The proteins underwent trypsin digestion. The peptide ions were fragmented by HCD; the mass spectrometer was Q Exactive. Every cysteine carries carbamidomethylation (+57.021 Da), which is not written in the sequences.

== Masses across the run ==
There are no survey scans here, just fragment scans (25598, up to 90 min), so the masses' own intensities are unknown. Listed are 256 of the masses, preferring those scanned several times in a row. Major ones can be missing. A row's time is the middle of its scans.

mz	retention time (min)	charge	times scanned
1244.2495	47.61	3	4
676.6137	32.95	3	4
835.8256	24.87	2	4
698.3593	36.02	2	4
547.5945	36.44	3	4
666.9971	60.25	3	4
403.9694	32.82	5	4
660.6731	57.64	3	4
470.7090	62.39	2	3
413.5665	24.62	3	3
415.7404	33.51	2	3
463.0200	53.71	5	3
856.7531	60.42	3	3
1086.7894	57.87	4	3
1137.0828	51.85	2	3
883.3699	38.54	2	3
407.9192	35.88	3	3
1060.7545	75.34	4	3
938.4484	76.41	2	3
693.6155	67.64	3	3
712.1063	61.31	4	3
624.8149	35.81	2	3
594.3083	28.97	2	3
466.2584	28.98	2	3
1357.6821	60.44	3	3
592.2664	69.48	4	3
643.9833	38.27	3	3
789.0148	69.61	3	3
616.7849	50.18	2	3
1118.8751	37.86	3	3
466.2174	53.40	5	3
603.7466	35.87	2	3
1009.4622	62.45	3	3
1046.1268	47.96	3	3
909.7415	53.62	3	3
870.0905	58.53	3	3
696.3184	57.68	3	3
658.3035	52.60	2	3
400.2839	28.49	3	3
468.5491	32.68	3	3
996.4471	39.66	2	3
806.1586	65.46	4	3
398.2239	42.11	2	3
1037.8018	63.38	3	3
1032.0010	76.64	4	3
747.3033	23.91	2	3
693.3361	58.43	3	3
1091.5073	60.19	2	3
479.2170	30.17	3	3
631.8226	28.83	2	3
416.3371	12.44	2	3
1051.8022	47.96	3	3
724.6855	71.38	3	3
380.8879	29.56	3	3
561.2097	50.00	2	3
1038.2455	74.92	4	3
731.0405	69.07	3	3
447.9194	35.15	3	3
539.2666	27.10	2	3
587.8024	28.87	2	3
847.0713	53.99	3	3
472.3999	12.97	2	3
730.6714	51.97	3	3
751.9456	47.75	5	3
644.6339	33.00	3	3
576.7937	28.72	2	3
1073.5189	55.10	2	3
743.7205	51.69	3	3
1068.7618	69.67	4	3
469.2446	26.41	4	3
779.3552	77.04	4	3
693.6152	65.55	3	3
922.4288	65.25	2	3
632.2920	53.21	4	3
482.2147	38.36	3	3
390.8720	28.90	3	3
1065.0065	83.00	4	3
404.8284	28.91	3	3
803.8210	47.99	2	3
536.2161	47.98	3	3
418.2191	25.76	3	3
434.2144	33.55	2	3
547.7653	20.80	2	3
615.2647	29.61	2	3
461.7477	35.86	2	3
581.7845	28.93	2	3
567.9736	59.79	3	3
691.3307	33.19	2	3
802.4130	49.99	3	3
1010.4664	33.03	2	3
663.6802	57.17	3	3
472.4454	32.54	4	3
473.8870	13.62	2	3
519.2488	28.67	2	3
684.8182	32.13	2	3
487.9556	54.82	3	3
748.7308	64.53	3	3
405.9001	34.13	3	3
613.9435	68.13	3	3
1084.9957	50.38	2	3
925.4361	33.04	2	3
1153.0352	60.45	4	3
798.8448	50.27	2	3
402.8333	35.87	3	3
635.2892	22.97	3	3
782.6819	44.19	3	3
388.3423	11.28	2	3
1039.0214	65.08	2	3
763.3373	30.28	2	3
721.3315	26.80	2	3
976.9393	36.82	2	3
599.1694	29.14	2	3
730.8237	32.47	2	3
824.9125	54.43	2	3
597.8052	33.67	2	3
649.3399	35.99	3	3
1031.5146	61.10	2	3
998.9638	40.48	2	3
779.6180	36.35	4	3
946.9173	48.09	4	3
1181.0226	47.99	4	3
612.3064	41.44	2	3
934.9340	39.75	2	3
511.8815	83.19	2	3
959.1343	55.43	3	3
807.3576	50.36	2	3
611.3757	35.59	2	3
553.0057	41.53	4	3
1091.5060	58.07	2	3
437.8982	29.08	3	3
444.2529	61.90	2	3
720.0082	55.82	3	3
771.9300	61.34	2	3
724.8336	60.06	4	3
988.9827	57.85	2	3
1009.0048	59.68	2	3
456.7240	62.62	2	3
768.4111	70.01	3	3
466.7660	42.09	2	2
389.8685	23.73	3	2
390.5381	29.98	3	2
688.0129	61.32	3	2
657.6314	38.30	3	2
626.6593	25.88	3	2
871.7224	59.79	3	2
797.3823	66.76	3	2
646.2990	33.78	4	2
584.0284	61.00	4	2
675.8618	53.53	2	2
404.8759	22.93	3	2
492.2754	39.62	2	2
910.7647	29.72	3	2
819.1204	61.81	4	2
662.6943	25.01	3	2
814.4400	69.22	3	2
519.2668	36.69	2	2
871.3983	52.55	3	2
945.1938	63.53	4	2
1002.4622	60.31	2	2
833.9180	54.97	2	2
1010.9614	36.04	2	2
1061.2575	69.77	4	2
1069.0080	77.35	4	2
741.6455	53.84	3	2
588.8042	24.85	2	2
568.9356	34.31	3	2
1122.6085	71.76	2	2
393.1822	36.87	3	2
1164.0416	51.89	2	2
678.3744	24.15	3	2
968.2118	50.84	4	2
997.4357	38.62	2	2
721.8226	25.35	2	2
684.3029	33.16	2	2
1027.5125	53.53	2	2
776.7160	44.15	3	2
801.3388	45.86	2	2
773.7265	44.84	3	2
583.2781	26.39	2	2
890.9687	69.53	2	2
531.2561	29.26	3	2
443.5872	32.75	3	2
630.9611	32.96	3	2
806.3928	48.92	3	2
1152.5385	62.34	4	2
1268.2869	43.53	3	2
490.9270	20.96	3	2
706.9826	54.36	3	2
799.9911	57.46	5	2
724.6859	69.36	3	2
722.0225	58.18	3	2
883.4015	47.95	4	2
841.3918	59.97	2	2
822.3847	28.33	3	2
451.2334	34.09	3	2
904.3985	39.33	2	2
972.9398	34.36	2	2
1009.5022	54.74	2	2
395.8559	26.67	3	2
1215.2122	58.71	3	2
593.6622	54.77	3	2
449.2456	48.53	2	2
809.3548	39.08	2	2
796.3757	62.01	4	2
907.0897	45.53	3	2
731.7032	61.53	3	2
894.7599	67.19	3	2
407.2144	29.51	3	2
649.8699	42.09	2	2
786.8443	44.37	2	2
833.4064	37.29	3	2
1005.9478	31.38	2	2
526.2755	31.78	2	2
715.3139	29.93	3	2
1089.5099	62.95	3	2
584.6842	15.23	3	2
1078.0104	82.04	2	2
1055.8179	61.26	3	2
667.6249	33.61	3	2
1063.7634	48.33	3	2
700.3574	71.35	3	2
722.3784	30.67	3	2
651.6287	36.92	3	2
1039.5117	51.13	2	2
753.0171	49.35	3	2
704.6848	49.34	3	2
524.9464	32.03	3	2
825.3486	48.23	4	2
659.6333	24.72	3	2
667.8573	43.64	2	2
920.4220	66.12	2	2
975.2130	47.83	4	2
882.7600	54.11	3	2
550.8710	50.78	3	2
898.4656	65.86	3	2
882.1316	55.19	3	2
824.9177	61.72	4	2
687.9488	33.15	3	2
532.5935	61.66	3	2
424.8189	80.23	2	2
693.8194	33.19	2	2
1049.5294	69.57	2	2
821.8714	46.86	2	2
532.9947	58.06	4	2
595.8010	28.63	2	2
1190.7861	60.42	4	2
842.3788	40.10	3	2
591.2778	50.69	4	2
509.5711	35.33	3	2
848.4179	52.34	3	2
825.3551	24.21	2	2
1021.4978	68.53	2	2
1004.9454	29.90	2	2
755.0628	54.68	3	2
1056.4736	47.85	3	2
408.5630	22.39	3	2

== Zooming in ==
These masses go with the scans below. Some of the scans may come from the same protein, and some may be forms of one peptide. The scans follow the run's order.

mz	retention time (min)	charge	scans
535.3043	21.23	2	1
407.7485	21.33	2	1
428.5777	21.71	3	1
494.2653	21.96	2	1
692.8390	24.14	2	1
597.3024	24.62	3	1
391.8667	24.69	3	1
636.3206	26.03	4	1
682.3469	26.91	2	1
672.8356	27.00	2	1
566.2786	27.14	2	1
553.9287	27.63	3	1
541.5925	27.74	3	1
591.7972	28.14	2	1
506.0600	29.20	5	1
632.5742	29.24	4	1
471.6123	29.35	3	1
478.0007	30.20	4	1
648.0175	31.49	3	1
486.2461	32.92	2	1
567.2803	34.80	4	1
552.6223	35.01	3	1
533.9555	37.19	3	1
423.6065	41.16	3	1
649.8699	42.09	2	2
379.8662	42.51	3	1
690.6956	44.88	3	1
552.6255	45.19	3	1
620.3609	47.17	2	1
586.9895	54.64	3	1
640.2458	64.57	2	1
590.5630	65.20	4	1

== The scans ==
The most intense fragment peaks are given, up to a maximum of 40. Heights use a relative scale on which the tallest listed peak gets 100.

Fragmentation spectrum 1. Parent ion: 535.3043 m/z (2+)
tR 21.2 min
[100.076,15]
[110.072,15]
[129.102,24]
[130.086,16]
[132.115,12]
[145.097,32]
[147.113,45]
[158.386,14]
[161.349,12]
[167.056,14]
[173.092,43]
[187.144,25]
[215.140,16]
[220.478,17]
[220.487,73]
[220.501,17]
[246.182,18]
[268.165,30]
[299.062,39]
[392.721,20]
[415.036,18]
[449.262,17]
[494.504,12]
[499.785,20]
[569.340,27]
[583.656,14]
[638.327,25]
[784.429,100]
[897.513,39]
Matched peaks:
mz,ion
147.113,y1+ +K
246.182,y2+ +V
569.340,y5+ +HSV
784.429,y7+ +SQ
392.721,y7++
897.513,y8+ +I
449.262,y8++
499.785,y9++ +T
173.092,b2+ +AT
638.327,b6+
129.102,y1-H2O+
130.086,y1-NH3+
268.165,b3-H2O+
145.097,a2+
187.144,int. TI-CO
215.140,int. TI
110.072,imm(H)
Proposed peptides:
#1 ATISQHSVVK (99%)

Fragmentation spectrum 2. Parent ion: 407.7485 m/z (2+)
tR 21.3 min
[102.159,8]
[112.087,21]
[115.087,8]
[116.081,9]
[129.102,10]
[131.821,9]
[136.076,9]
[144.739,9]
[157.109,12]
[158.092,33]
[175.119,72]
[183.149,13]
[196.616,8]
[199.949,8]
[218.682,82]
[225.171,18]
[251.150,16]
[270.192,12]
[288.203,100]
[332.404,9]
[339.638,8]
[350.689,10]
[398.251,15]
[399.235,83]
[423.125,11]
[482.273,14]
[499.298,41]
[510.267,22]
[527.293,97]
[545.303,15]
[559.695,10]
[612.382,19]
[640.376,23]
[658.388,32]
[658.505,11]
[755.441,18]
Matched peaks:
mz,ion
175.119,y1+ +R
288.203,y2+ +L
658.388,y6+
398.251,b4+
527.293,b5+ +E
640.376,b6+ +L
157.109,y1-H2O+
158.092,y1-NH3+
270.192,y2-H2O+
510.267,b5-NH3+
499.298,a5+
612.382,a6+
399.235,prec-NH3++
112.087,imm(R-NH3)
Proposed peptides:
#1 RVAAELR (65%)
#2 none of these (35%)

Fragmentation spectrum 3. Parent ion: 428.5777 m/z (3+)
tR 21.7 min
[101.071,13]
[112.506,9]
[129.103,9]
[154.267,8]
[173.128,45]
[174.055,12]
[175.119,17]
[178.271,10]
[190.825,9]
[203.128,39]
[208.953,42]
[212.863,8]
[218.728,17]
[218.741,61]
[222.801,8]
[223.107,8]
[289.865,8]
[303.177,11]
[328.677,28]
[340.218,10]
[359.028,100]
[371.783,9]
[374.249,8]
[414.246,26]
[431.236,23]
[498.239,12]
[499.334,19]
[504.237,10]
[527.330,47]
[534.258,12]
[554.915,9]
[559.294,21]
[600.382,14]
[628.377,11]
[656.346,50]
Matched peaks:
mz,ion
175.119,y1+ +R
303.177,y2+ +Q
431.236,y3+ +Q
559.294,y4+ +Q
656.346,y5+ +P
328.677,y5++
414.246,b4+
527.330,b5+ +L
628.377,b6+ +T
499.334,a5+
600.382,a6+
101.071,imm(Q)
Proposed peptides:
#1 RVTGLTPQQQR (99%)

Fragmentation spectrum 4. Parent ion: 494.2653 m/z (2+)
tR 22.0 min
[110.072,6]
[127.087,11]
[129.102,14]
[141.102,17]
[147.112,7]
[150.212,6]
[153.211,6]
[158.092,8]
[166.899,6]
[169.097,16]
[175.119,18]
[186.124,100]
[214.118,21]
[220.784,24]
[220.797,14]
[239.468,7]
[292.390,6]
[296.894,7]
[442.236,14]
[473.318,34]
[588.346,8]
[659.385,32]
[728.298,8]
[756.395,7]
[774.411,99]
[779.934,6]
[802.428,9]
Matched peaks:
mz,ion
175.119,y1+ +R
473.318,y4+ +LGK
588.346,y5+ +D
659.385,y6+ +A
774.411,y7+ +D
214.118,b2+ +NV
158.092,y1-NH3+
756.395,y7-H2O+
186.124,a2+
Proposed peptides:
#1 NVDADLGKR (99%)

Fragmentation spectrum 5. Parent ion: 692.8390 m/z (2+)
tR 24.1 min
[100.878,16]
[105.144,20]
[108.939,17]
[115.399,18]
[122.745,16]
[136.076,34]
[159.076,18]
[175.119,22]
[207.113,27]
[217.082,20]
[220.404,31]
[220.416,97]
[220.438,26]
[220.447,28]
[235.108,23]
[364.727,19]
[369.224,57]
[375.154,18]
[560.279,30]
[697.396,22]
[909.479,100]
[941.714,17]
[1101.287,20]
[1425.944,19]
Matched peaks:
mz,ion
175.119,y1+ +R
369.224,y3+ +PP
697.396,y7+
909.479,y9+ +PD
159.076,b2+ +SA
375.154,b4+ +TD
Proposed peptides:
#1 SATDTPDTGAVPPR (90%)

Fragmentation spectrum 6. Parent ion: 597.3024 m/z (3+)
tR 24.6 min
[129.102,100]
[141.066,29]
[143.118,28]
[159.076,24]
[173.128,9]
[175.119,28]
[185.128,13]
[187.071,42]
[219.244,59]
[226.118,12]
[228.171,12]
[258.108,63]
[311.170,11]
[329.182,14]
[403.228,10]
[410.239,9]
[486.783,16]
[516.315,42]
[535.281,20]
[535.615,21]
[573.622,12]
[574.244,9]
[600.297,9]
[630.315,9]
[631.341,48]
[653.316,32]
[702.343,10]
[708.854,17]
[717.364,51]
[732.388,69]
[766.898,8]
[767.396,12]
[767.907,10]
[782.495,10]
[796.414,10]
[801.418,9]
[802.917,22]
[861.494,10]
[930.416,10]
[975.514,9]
Matched peaks:
mz,ion
175.119,y1+ +R
403.228,y3+ +VE
516.315,y4+ +L
631.341,y5+ +D
732.388,y6+ +T
975.514,y8+ +DK
653.316,y11++ +DSQ
717.364,y12++ +K
766.898,y13++ +V
535.281,y14+++ +A
573.622,y15+++ +D
187.071,b2+ +AD
258.108,b3+ +A
600.297,b6+ +VKD
930.416,b9+ +SQD
708.854,y12-NH3++
159.076,a2+
228.171,int. VK
535.615,y14+++ M+1
767.396,y13++ M+1
Proposed peptides:
#1 ADAVKDSQDKTDLVER (99%)

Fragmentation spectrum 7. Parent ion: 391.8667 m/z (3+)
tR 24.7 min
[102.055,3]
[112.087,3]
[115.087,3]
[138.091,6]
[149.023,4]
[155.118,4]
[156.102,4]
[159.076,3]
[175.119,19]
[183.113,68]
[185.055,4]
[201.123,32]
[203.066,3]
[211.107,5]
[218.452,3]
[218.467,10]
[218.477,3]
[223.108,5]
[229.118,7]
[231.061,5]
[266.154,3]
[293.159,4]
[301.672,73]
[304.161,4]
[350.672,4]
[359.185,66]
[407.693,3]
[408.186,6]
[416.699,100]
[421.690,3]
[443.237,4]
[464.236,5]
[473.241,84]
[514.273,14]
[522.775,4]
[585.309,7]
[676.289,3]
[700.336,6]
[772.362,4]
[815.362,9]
Matched peaks:
mz,ion
175.119,y1+ +R
304.161,y2+ +E
266.154,y4++ +AR
301.672,y5++ +A
359.185,y6++ +D
416.699,y7++ +D
473.241,y8++ +L
522.775,y9++ +V
229.118,b2+ +EV
443.237,y3-NH3+
514.273,y4-NH3+
585.309,y5-NH3+
293.159,y5-NH3++
700.336,y6-NH3+
350.672,y6-NH3++
815.362,y7-NH3+
407.693,y7-H2O++
408.186,y7-NH3++
464.236,y8-H2O++
211.107,b2-H2O+
102.055,a1+
201.123,a2+
203.066,int. DD-CO
231.061,int. DD
112.087,imm(R-NH3)
Proposed peptides:
#1 EVLDDAARER (99%)

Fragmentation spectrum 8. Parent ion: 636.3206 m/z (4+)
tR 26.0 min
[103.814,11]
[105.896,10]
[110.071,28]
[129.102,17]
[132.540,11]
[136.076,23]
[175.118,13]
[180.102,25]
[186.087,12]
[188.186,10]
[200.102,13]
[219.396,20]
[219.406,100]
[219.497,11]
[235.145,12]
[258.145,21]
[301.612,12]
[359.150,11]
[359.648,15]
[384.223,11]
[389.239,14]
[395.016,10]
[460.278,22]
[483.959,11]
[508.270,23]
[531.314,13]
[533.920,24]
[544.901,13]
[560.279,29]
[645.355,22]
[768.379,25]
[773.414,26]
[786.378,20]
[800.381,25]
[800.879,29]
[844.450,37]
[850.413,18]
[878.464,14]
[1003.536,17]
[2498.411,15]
Matched peaks:
mz,ion
389.239,y3+ +LEK
460.278,y4+ +A
531.314,y5+ +A
645.355,y6+ +N
773.414,y8+ +GA
844.450,y9+ +A
508.270,y15+++
800.381,b13++
533.920,b13+++
129.102,y1-H2O+
258.145,y2-H2O+
200.102,int. AGA
110.071,imm(H)
136.076,imm(Y)
800.879,b13++ M+1
Proposed peptides:
#1 IM(+15.99)ELHHDKHHAAYVAGANAALEK (90%)

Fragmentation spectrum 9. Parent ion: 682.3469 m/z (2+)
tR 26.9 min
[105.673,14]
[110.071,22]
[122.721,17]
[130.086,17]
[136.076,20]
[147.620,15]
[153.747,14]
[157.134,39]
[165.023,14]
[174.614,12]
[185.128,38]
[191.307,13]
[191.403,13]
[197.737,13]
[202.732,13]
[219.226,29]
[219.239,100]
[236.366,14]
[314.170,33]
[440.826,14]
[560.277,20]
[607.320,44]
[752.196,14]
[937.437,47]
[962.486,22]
Matched peaks:
mz,ion
607.320,y5+
937.437,y9+
185.128,b2+ +LA
314.170,b3+ +E
130.086,y1-NH3+
157.134,a2+
110.071,imm(H)
Proposed peptides:
#1 LAELGDSAPPHEK (90%)

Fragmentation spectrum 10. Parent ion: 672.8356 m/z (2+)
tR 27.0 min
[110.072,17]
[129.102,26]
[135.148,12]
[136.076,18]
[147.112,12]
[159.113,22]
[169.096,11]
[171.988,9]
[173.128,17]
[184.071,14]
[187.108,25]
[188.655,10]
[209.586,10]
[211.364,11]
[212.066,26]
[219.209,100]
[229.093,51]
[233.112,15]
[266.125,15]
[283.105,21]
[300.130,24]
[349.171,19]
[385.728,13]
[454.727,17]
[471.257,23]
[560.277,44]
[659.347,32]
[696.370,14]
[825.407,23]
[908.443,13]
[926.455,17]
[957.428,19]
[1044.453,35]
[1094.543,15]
Matched peaks:
mz,ion
233.112,y2+ +VD
471.257,b5+
696.370,b8+ +PGA
825.407,b9+ +E
926.455,b10+ +T
908.443,b10-H2O+
454.727,b10-H2O++
1094.543,b12-H2O+
Proposed peptides:
#1 AAEKAPGAETVSVD (90%)

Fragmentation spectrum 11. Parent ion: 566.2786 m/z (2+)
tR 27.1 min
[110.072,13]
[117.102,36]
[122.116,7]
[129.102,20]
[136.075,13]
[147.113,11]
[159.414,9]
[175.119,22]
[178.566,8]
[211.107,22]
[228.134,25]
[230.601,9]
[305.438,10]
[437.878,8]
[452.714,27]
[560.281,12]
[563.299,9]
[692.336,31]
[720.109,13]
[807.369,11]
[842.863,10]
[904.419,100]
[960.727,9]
Matched peaks:
mz,ion
175.119,y1+ +R
563.299,y5+
692.336,y6+ +E
807.369,y7+ +D
904.419,y8+ +P
452.714,y8++
228.134,b2+ +VQ
211.107,b2-NH3+
Proposed peptides:
#1 VQPDEGVTMR (99%)

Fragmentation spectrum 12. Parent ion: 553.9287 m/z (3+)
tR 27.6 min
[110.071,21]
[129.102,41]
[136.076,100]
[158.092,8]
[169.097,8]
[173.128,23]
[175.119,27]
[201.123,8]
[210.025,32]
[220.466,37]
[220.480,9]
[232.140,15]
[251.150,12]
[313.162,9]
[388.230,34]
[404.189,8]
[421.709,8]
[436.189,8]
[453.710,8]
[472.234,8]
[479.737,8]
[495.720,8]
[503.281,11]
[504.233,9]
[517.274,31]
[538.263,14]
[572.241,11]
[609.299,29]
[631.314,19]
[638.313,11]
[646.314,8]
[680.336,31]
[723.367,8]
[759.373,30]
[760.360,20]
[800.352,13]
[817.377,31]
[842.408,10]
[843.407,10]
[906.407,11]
Matched peaks:
mz,ion
175.119,y1+ +R
232.140,y2+ +G
388.230,y4+ +GV
517.274,y5+ +E
646.314,y6+ +E
760.360,y7+ +N
817.377,y8+ +G
251.150,b2+ +HI
538.263,b5+ +DTA
609.299,b6+ +A
680.336,b7+ +A
843.407,b8+ +Y
158.092,y1-NH3+
800.352,y8-NH3+
110.071,imm(H)
136.076,imm(Y)
Proposed peptides:
#1 HIDTAAAYGNEEGVGR (99%)

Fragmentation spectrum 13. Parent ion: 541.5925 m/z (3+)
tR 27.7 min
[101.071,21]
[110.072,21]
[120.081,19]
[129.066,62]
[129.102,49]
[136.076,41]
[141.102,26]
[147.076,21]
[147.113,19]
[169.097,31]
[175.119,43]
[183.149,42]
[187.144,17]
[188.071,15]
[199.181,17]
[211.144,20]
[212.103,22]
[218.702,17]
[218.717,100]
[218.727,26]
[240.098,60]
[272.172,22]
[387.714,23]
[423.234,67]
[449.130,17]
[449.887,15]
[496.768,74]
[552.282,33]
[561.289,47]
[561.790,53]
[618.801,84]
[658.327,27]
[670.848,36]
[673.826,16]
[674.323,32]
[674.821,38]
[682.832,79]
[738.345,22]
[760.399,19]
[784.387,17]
Matched peaks:
mz,ion
175.119,y1+ +R
387.714,y6++
423.234,y7++ +A
496.768,y8++ +F
561.289,y9++ +E
618.801,y10++ +D
682.832,y11++ +Q
658.327,y5-NH3+
552.282,y9-H2O++
673.826,y11-H2O++
674.323,y11-NH3++
738.345,y12-NH3++
240.098,b2-H2O+
101.071,imm(Q)
120.081,imm(F)
561.790,y9++ M+1
674.821,y11-NH3++ M+1
Proposed peptides:
#1 EQQDEFAVESQRR isolated at M+1 (99%)

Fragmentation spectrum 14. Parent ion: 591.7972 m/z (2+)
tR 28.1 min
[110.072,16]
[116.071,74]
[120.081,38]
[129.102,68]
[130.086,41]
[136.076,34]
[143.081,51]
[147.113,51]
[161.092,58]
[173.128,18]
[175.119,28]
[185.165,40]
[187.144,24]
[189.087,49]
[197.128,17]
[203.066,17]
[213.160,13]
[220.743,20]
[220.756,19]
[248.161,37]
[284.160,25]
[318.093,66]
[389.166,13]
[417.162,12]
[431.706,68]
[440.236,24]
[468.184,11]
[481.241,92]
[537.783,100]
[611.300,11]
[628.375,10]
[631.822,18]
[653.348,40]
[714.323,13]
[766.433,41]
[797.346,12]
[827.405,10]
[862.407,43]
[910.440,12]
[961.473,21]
Matched peaks:
mz,ion
175.119,y1+ +R
440.236,y4+ +AGH
653.348,y6+ +NV
766.433,y7+ +I
203.066,b2+ +SD
318.093,b3+ +D
417.162,b4+ +V
389.166,a4+
110.072,imm(H)
Proposed peptides:
#1 SDDVINVAGHR (99%)

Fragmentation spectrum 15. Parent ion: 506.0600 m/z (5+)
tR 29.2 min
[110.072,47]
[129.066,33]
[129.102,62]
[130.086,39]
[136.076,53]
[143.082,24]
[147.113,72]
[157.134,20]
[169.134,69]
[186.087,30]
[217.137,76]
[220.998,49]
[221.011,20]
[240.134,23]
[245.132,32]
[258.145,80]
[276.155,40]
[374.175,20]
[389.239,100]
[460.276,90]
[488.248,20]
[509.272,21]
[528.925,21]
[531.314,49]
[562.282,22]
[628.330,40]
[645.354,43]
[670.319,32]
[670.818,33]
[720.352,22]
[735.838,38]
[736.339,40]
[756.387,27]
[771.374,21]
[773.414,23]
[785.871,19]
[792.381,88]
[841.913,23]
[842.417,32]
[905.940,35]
Relative to scan 8, the neutral mass is about 15.99 Da lighter. The peaks in common include that scan's y3+, y4+, y5+, y6+ and y8+. Shifted by that mass, divided by the ion's charge: that scan's b13++ to 792.381.
Matched peaks:
mz,ion
147.113,y1+ +K
276.155,y2+ +E
389.239,y3+ +L
460.276,y4+ +A
531.314,y5+ +A
645.354,y6+ +N
773.414,y8+ +GA
245.132,b2+ +IM
374.175,b3+ +E
792.381,b13++
841.913,b14++ +V
905.940,b16++ +AG
129.102,y1-H2O+
130.086,y1-NH3+
258.145,y2-H2O+
628.330,y6-NH3+
756.387,y8-NH3+
562.282,b9-H2O++
217.137,a2+
129.066,int. AG
143.082,int. AA
186.087,int. AN
110.072,imm(H)
136.076,imm(Y)
842.417,b14++ M+1
Proposed peptides:
#1 IMELHHDKHHAAYVAGANAALEK (99%)

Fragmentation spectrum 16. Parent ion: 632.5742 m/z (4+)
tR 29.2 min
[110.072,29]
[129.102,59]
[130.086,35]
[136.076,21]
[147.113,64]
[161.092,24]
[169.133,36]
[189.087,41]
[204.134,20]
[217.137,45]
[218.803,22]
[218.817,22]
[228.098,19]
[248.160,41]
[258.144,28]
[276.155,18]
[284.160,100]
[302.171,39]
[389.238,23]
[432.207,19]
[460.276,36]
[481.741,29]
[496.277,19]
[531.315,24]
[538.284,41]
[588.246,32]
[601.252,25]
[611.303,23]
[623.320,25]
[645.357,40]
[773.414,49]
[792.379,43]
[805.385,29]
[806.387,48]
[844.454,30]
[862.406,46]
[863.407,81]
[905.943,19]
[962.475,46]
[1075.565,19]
Matched peaks:
mz,ion
147.113,y1+ +K
276.155,y2+ +E
389.238,y3+ +L
460.276,y4+ +A
531.315,y5+ +A
645.357,y6+ +N
773.414,y8+ +GA
844.454,y9+ +A
792.379,b13++
905.943,b16++ +VAG
129.102,y1-H2O+
130.086,y1-NH3+
258.144,y2-H2O+
217.137,a2+
110.072,imm(H)
136.076,imm(Y)
Proposed peptides:
#1 IMELHHDKHHAAYVAGANAALEK isolated at M+1 (90%)

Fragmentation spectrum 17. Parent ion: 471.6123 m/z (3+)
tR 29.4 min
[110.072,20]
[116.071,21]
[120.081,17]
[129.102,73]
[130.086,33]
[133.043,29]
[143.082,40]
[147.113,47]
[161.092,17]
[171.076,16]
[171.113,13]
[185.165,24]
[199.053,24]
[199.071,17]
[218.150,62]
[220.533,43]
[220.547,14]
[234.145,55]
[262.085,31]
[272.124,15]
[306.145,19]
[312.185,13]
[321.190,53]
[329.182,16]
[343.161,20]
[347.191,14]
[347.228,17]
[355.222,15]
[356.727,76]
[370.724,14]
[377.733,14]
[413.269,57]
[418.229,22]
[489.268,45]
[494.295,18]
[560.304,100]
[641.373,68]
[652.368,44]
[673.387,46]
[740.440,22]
Matched peaks:
mz,ion
147.113,y1+ +K
218.150,y2+ +A
347.191,y3+ +E
418.229,y4+ +A
489.268,y5+ +A
560.304,y6+ +A
673.387,y7+ +L
641.373,b5+
321.190,b5++
740.440,b6+ +V
370.724,b6++
129.102,y1-H2O+
130.086,y1-NH3+
329.182,y3-H2O+
312.185,b5-H2O++
143.082,int. AA
272.124,int. AAE
343.161,int. QDV
Proposed peptides:
#1 IRKQDVLAAAEAK (99%)

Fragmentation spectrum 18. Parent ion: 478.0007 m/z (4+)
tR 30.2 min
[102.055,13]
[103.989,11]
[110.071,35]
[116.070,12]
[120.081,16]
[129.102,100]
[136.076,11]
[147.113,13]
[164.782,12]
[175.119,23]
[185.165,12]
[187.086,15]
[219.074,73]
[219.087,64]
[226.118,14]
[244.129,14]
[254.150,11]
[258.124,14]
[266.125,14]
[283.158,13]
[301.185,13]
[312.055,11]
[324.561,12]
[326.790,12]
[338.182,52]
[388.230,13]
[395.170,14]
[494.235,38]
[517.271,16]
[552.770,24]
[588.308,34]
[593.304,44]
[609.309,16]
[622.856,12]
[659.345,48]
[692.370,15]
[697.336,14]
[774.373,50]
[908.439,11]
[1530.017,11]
Matched peaks:
mz,ion
175.119,y1+ +R
388.230,y3+ +NV
517.271,y4+ +E
588.308,y5+ +A
659.345,y6+ +A
774.373,y7+ +D
552.770,y10++ +SDK
609.309,y11++ +L
494.235,b5+
593.304,b6+ +V
692.370,b7+ +V
129.102,a2+
244.129,int. DK
266.125,int. GAH
395.170,int. GAHE
102.055,imm(E)
110.071,imm(H)
Proposed peptides:
#1 VGAHEVVLSDKDAAENVR (99%)

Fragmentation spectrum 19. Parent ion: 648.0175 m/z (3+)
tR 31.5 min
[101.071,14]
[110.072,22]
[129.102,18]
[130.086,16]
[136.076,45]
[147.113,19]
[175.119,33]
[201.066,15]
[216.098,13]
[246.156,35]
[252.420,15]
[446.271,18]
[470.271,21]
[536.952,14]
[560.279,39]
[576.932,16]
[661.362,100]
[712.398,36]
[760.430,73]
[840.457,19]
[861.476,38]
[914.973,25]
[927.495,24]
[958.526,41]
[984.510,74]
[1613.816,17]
Matched peaks:
mz,ion
175.119,y1+ +R
246.156,y2+ +A
446.271,y4+ +TV
661.362,y6+ +SQ
760.430,y7+ +V
861.476,y8+ +T
958.526,y9+ +P
914.973,y17++
470.271,b4+
712.398,b6+ +LE
840.457,b7+ +Q
927.495,b8+ +S
984.510,b9+ +G
216.098,int. QS
101.071,imm(Q)
Proposed peptides:
#1 IAERLEQSGPTVSQTVAR (99%)

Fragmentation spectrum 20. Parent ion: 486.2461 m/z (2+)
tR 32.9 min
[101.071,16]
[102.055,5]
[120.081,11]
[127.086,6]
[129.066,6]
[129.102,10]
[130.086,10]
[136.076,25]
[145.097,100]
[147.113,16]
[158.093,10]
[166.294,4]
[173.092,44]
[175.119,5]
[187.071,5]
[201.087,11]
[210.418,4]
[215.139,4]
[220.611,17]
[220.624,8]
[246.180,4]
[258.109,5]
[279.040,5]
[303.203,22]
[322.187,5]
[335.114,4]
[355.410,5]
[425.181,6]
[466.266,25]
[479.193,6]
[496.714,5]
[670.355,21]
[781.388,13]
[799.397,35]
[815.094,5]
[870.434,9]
Matched peaks:
mz,ion
147.113,y1+ +K
246.180,y2+ +V
303.203,y3+ +G
466.266,y4+ +Y
670.355,y6+ +GF
799.397,y7+ +E
870.434,y8+ +A
173.092,b2+ +TA
129.102,y1-H2O+
130.086,y1-NH3+
781.388,y7-H2O+
145.097,a2+
187.071,int. EG
201.087,int. AE
258.109,int. AEG
425.181,int. GFYG
102.055,imm(E)
120.081,imm(F)
136.076,imm(Y)
Proposed peptides:
#1 TAEGFYGVK (99%)

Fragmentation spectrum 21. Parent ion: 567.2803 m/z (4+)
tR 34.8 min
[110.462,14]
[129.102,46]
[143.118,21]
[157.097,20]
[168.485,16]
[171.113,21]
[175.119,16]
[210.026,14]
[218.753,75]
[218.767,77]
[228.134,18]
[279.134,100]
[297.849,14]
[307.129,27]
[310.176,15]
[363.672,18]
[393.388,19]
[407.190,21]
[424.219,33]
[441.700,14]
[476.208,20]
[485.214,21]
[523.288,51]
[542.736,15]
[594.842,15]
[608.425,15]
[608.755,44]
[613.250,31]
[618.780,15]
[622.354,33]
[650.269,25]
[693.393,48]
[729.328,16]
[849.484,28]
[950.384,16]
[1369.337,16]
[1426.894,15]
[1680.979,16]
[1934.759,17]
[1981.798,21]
Matched peaks:
mz,ion
310.176,y2+ +YK
424.219,y3+ +N
523.288,y4+ +V
622.354,y5+ +V
693.393,y6+ +A
849.484,y8+ +GV
613.250,b5+
307.129,b5++
363.672,b6++ +I
407.190,b7++ +S
608.755,b11++
129.102,y1-H2O+
441.700,b8-H2O++
485.214,b9-H2O++
650.269,b12-H2O++
228.134,int. GVA
Proposed peptides:
#1 M(+15.99)RHGDISSSNDTVGVAVVNYK isolated at M+1 (95%)

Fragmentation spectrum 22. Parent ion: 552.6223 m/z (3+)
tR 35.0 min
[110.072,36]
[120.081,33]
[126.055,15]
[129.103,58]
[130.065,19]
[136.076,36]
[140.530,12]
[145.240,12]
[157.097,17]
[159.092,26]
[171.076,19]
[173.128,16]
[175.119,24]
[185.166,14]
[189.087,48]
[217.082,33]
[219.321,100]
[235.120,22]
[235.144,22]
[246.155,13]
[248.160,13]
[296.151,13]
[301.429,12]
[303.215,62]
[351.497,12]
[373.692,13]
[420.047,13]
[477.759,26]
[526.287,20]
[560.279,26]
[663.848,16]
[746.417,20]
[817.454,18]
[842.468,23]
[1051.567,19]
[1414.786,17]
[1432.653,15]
Matched peaks:
mz,ion
175.119,y1+ +R
303.215,y2+ +K
746.417,y7+
817.454,y8+ +A
477.759,y9++ +H
1051.567,y10+ +P
526.287,y10++
663.848,y13++ +GFA
217.082,b2+ +SE
189.087,a2+
110.072,imm(H)
120.081,imm(F)
Proposed peptides:
#1 SELGFAPHAAGLSDKR (99%)

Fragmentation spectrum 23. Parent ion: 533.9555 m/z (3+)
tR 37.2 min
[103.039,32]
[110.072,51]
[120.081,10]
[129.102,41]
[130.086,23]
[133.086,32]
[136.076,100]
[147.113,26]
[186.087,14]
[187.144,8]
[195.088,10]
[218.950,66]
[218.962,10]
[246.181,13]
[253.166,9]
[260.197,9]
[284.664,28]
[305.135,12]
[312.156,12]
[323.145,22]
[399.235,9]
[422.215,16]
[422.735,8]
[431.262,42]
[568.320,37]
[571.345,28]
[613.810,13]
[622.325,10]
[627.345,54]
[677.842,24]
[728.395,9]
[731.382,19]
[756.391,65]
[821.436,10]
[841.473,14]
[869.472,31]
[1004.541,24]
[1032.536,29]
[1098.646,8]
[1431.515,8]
Matched peaks:
mz,ion
147.113,y1+ +K
246.181,y2+ +V
431.262,y4+ +GQ
568.320,y5+ +H
284.664,y5++
731.382,y6+ +Y
422.735,y7++ +L
399.235,b3+ +LRE
627.345,b5+ +ID
756.391,b6+ +E
869.472,b7+ +L
1032.536,b8+ +Y
613.810,b10++ +HG
677.842,b11++ +Q
129.102,y1-H2O+
130.086,y1-NH3+
253.166,b2-NH3+
728.395,a6+
841.473,a7+
1004.541,a8+
186.087,int. GQ
195.088,int. HG
323.145,int. HGQ
422.215,int. HGQV
110.072,imm(H)
136.076,imm(Y)
Proposed peptides:
#1 LREIDELYHGQVK (99%)

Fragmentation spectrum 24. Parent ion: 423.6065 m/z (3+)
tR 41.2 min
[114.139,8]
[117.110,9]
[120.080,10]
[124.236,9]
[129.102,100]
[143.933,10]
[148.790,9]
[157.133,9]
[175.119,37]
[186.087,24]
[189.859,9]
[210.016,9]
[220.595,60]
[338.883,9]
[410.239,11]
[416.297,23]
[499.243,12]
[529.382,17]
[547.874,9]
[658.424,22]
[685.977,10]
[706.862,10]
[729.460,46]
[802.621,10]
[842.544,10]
Matched peaks:
mz,ion
175.119,y1+ +R
416.297,y3+ +LK
529.382,y4+ +I
658.424,y5+ +E
729.460,y6+ +A
842.544,y7+ +I
410.239,b4-NH3+
Proposed peptides:
#1 IKANIAEILKR (98%)

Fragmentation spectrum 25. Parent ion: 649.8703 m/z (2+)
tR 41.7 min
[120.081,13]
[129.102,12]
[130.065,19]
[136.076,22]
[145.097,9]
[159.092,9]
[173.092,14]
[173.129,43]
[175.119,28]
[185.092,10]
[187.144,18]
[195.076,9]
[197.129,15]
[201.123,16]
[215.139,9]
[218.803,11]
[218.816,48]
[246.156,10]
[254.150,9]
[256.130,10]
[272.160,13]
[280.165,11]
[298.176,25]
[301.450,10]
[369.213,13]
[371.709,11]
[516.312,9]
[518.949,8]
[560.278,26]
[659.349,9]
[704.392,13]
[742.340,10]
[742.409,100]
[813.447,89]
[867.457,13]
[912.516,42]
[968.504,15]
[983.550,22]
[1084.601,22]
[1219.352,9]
Matched peaks:
mz,ion
175.119,y1+ +R
516.312,y4+ +VLE
742.409,y6+ +PE
371.709,y6++
813.447,y7+ +A
912.516,y8+ +V
983.550,y9+ +A
1084.601,y10+ +T
215.139,b2+ +LT
197.129,b2-H2O+
298.176,b3-H2O+
369.213,b4-H2O+
187.144,a2+
145.097,int. TA-CO
173.092,int. TA
254.150,int. TAV-H2O
272.160,int. TAV
Proposed peptides:
#1 LTTAVAPEVLER (99%)

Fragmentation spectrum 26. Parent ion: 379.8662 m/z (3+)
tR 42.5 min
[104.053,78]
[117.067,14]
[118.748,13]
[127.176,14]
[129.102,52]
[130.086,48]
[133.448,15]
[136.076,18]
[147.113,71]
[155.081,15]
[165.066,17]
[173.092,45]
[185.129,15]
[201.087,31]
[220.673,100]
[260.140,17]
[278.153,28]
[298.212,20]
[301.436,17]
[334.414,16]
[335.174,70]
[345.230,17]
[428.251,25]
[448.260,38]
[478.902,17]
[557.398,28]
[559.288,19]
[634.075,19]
Matched peaks:
mz,ion
147.113,y1+ +K
278.153,y2+ +M
335.174,y3+ +G
448.260,y4+ +I
428.251,b4+
559.288,b5+ +M
129.102,y1-H2O+
130.086,y1-NH3+
260.140,y2-H2O+
185.129,int. IA
104.053,imm(M)
Proposed peptides:
#1 KIADMMIGMK (99%)

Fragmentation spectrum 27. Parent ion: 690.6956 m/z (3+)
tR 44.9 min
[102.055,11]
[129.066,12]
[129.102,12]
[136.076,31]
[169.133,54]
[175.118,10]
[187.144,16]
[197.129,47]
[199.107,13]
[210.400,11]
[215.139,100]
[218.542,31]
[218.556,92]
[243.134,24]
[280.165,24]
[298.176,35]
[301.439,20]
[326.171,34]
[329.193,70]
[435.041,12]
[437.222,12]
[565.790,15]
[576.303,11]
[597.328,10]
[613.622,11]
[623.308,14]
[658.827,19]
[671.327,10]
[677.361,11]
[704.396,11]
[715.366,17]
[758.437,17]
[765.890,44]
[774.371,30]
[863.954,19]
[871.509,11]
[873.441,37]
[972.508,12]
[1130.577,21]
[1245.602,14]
Matched peaks:
mz,ion
175.118,y1+ +R
329.193,y3+ +GP
774.371,y7+
873.441,y8+ +V
437.222,y8++
972.508,y9+ +V
1130.577,y11+ +GT
565.790,y11++
1245.602,y12+ +D
623.308,y12++
658.827,y13++ +A
715.366,y14++ +L
765.890,y15++ +T
863.954,y17++ +PV
576.303,y17+++
243.134,b2+ +EI
326.171,b3-H2O+
102.055,a1+
215.139,a2+
169.133,int. PV-CO
197.129,int. PV
199.107,int. TP
280.165,int. TPV-H2O
298.176,int. TPV
Proposed peptides:
#1 EITPVTLADGTVVSKDDGPR (99%)

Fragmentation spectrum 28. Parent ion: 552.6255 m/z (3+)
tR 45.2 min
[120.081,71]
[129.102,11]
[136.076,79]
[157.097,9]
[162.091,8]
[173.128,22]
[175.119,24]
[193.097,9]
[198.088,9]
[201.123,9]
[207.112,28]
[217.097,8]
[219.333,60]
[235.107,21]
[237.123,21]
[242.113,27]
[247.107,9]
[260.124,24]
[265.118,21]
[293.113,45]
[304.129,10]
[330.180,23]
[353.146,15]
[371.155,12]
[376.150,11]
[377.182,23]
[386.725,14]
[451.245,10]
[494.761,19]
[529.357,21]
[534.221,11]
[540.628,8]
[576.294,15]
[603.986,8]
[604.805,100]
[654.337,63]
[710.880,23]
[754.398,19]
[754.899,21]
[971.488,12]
Matched peaks:
mz,ion
175.119,y1+ +R
529.357,y4+ +VVR
386.725,y7++ +GAD
451.245,y8++ +E
494.761,y9++ +S
576.294,y10++ +Y
604.805,y11++ +G
654.337,y12++ +V
710.880,y13++ +I
754.398,y14++ +S
235.107,b2+ +FS
971.488,y9-NH3+
217.097,b2-H2O+
330.180,b3-H2O+
207.112,a2+
129.102,int. VG-CO
157.097,int. VG
173.128,int. SI-CO
201.123,int. SI
120.081,imm(F)
136.076,imm(Y)
754.899,y14++ M+1
Proposed peptides:
#1 FSIVGYSEGADVVRR isolated at M+1 (99%)

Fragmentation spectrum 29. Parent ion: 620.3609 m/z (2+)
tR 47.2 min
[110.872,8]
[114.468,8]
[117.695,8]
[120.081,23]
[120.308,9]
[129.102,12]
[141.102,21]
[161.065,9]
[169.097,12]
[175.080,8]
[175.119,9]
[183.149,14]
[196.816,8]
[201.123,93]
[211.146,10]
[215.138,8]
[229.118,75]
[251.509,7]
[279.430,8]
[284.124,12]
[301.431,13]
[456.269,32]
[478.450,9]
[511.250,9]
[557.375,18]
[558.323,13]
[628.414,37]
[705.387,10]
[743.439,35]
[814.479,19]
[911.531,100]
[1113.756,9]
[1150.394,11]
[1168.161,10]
Matched peaks:
mz,ion
175.119,y1+ +R
557.375,y5+
628.414,y6+ +A
743.439,y7+ +D
814.479,y8+ +A
911.531,y9+ +P
456.269,y9++
229.118,b2+ +DI
201.123,a2+
141.102,int. PA-CO
169.097,int. PA
284.124,int. PAD
511.250,int. PADAGV
Proposed peptides:
#1 DIVPADAGVIIR isolated at M+1 (99%)

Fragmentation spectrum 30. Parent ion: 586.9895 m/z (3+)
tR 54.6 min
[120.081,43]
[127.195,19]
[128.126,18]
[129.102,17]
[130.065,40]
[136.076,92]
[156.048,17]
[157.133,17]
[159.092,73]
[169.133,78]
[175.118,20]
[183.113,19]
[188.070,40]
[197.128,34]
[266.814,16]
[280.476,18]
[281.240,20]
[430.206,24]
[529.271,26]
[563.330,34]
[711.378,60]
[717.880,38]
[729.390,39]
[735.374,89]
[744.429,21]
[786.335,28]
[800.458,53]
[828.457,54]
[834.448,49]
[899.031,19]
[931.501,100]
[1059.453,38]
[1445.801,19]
Matched peaks:
mz,ion
175.118,y1+ +R
563.330,y5+
735.374,y7+ +GD
834.448,y8+ +V
931.501,y9+ +P
430.206,b4+
529.271,b5+ +V
729.390,b7+ +LS
828.457,b8+ +V
711.378,b7-H2O+
800.458,a8+
169.133,int. VP-CO
197.128,int. VP
120.081,imm(F)
Proposed peptides:
#1 RTGDVLSVPVGDAFLGR (99%)

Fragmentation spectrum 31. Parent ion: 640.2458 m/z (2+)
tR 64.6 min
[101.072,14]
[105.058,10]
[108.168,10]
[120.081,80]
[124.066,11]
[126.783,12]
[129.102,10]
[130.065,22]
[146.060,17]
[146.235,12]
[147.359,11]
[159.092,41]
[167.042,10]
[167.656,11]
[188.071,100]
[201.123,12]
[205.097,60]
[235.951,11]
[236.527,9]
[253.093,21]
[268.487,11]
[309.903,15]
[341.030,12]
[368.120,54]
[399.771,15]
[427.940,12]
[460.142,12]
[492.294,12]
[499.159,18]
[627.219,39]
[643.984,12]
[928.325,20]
Matched peaks:
mz,ion
205.097,y1+ +W
253.093,b2+ +DH
368.120,b3+ +D
499.159,b4+ +M
627.219,b5+ +Q
928.325,b7+ +WD
101.072,imm(Q)
120.081,imm(F)
159.092,imm(W)
Proposed peptides:
#1 DHDMQWDFW (99%)

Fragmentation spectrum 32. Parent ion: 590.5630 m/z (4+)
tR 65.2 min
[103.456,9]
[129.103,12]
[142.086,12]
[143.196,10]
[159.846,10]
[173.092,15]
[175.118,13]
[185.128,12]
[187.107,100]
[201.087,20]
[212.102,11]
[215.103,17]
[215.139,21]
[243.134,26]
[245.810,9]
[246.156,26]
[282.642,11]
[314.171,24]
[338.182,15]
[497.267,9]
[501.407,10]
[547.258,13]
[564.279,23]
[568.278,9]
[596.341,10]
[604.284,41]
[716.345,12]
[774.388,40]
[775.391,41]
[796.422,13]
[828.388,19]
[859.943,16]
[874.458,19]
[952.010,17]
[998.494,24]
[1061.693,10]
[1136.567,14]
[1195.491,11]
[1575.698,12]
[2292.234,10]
Matched peaks:
mz,ion
175.118,y1+ +R
338.182,y2+ +Y
564.279,y4+ +PE
282.642,y4++
828.388,y6+ +TY
998.494,y8+ +GI
568.278,y9++ +H
859.943,y15++
952.010,y17++ +AL
215.103,b2+ +DV
187.107,a2+
314.171,int. LEA
Proposed peptides:
#1 DVLEALAGVIDKHGITYPEYR (90%)

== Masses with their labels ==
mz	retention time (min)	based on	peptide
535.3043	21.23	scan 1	ATISQHSVVK
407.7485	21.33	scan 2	RVAAELR (uncertain)
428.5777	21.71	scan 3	RVTGLTPQQQR
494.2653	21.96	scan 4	NVDADLGKR
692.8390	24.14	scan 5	SATDTPDTGAVPPR
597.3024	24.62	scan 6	ADAVKDSQDKTDLVER
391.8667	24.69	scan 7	EVLDDAARER
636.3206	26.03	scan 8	IM(+15.99)ELHHDKHHAAYVAGANAALEK
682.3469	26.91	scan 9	LAELGDSAPPHEK
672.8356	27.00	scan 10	AAEKAPGAETVSVD
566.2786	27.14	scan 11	VQPDEGVTMR
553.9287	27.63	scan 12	HIDTAAAYGNEEGVGR
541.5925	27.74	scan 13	EQQDEFAVESQRR isolated at M+1
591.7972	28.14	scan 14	SDDVINVAGHR
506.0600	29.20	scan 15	IMELHHDKHHAAYVAGANAALEK
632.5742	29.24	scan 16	IMELHHDKHHAAYVAGANAALEK isolated at M+1
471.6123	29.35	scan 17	IRKQDVLAAAEAK
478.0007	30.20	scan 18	VGAHEVVLSDKDAAENVR
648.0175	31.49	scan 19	IAERLEQSGPTVSQTVAR
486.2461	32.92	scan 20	TAEGFYGVK
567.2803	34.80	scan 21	M(+15.99)RHGDISSSNDTVGVAVVNYK isolated at M+1
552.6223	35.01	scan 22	SELGFAPHAAGLSDKR
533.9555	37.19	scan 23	LREIDELYHGQVK
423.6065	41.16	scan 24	IKANIAEILKR
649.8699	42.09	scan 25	LTTAVAPEVLER
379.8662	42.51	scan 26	KIADMMIGMK
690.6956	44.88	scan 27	EITPVTLADGTVVSKDDGPR
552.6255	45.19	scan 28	FSIVGYSEGADVVRR isolated at M+1
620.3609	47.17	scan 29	DIVPADAGVIIR isolated at M+1
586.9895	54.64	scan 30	RTGDVLSVPVGDAFLGR
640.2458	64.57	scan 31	DHDMQWDFW
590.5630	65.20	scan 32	DVLEALAGVIDKHGITYPEYR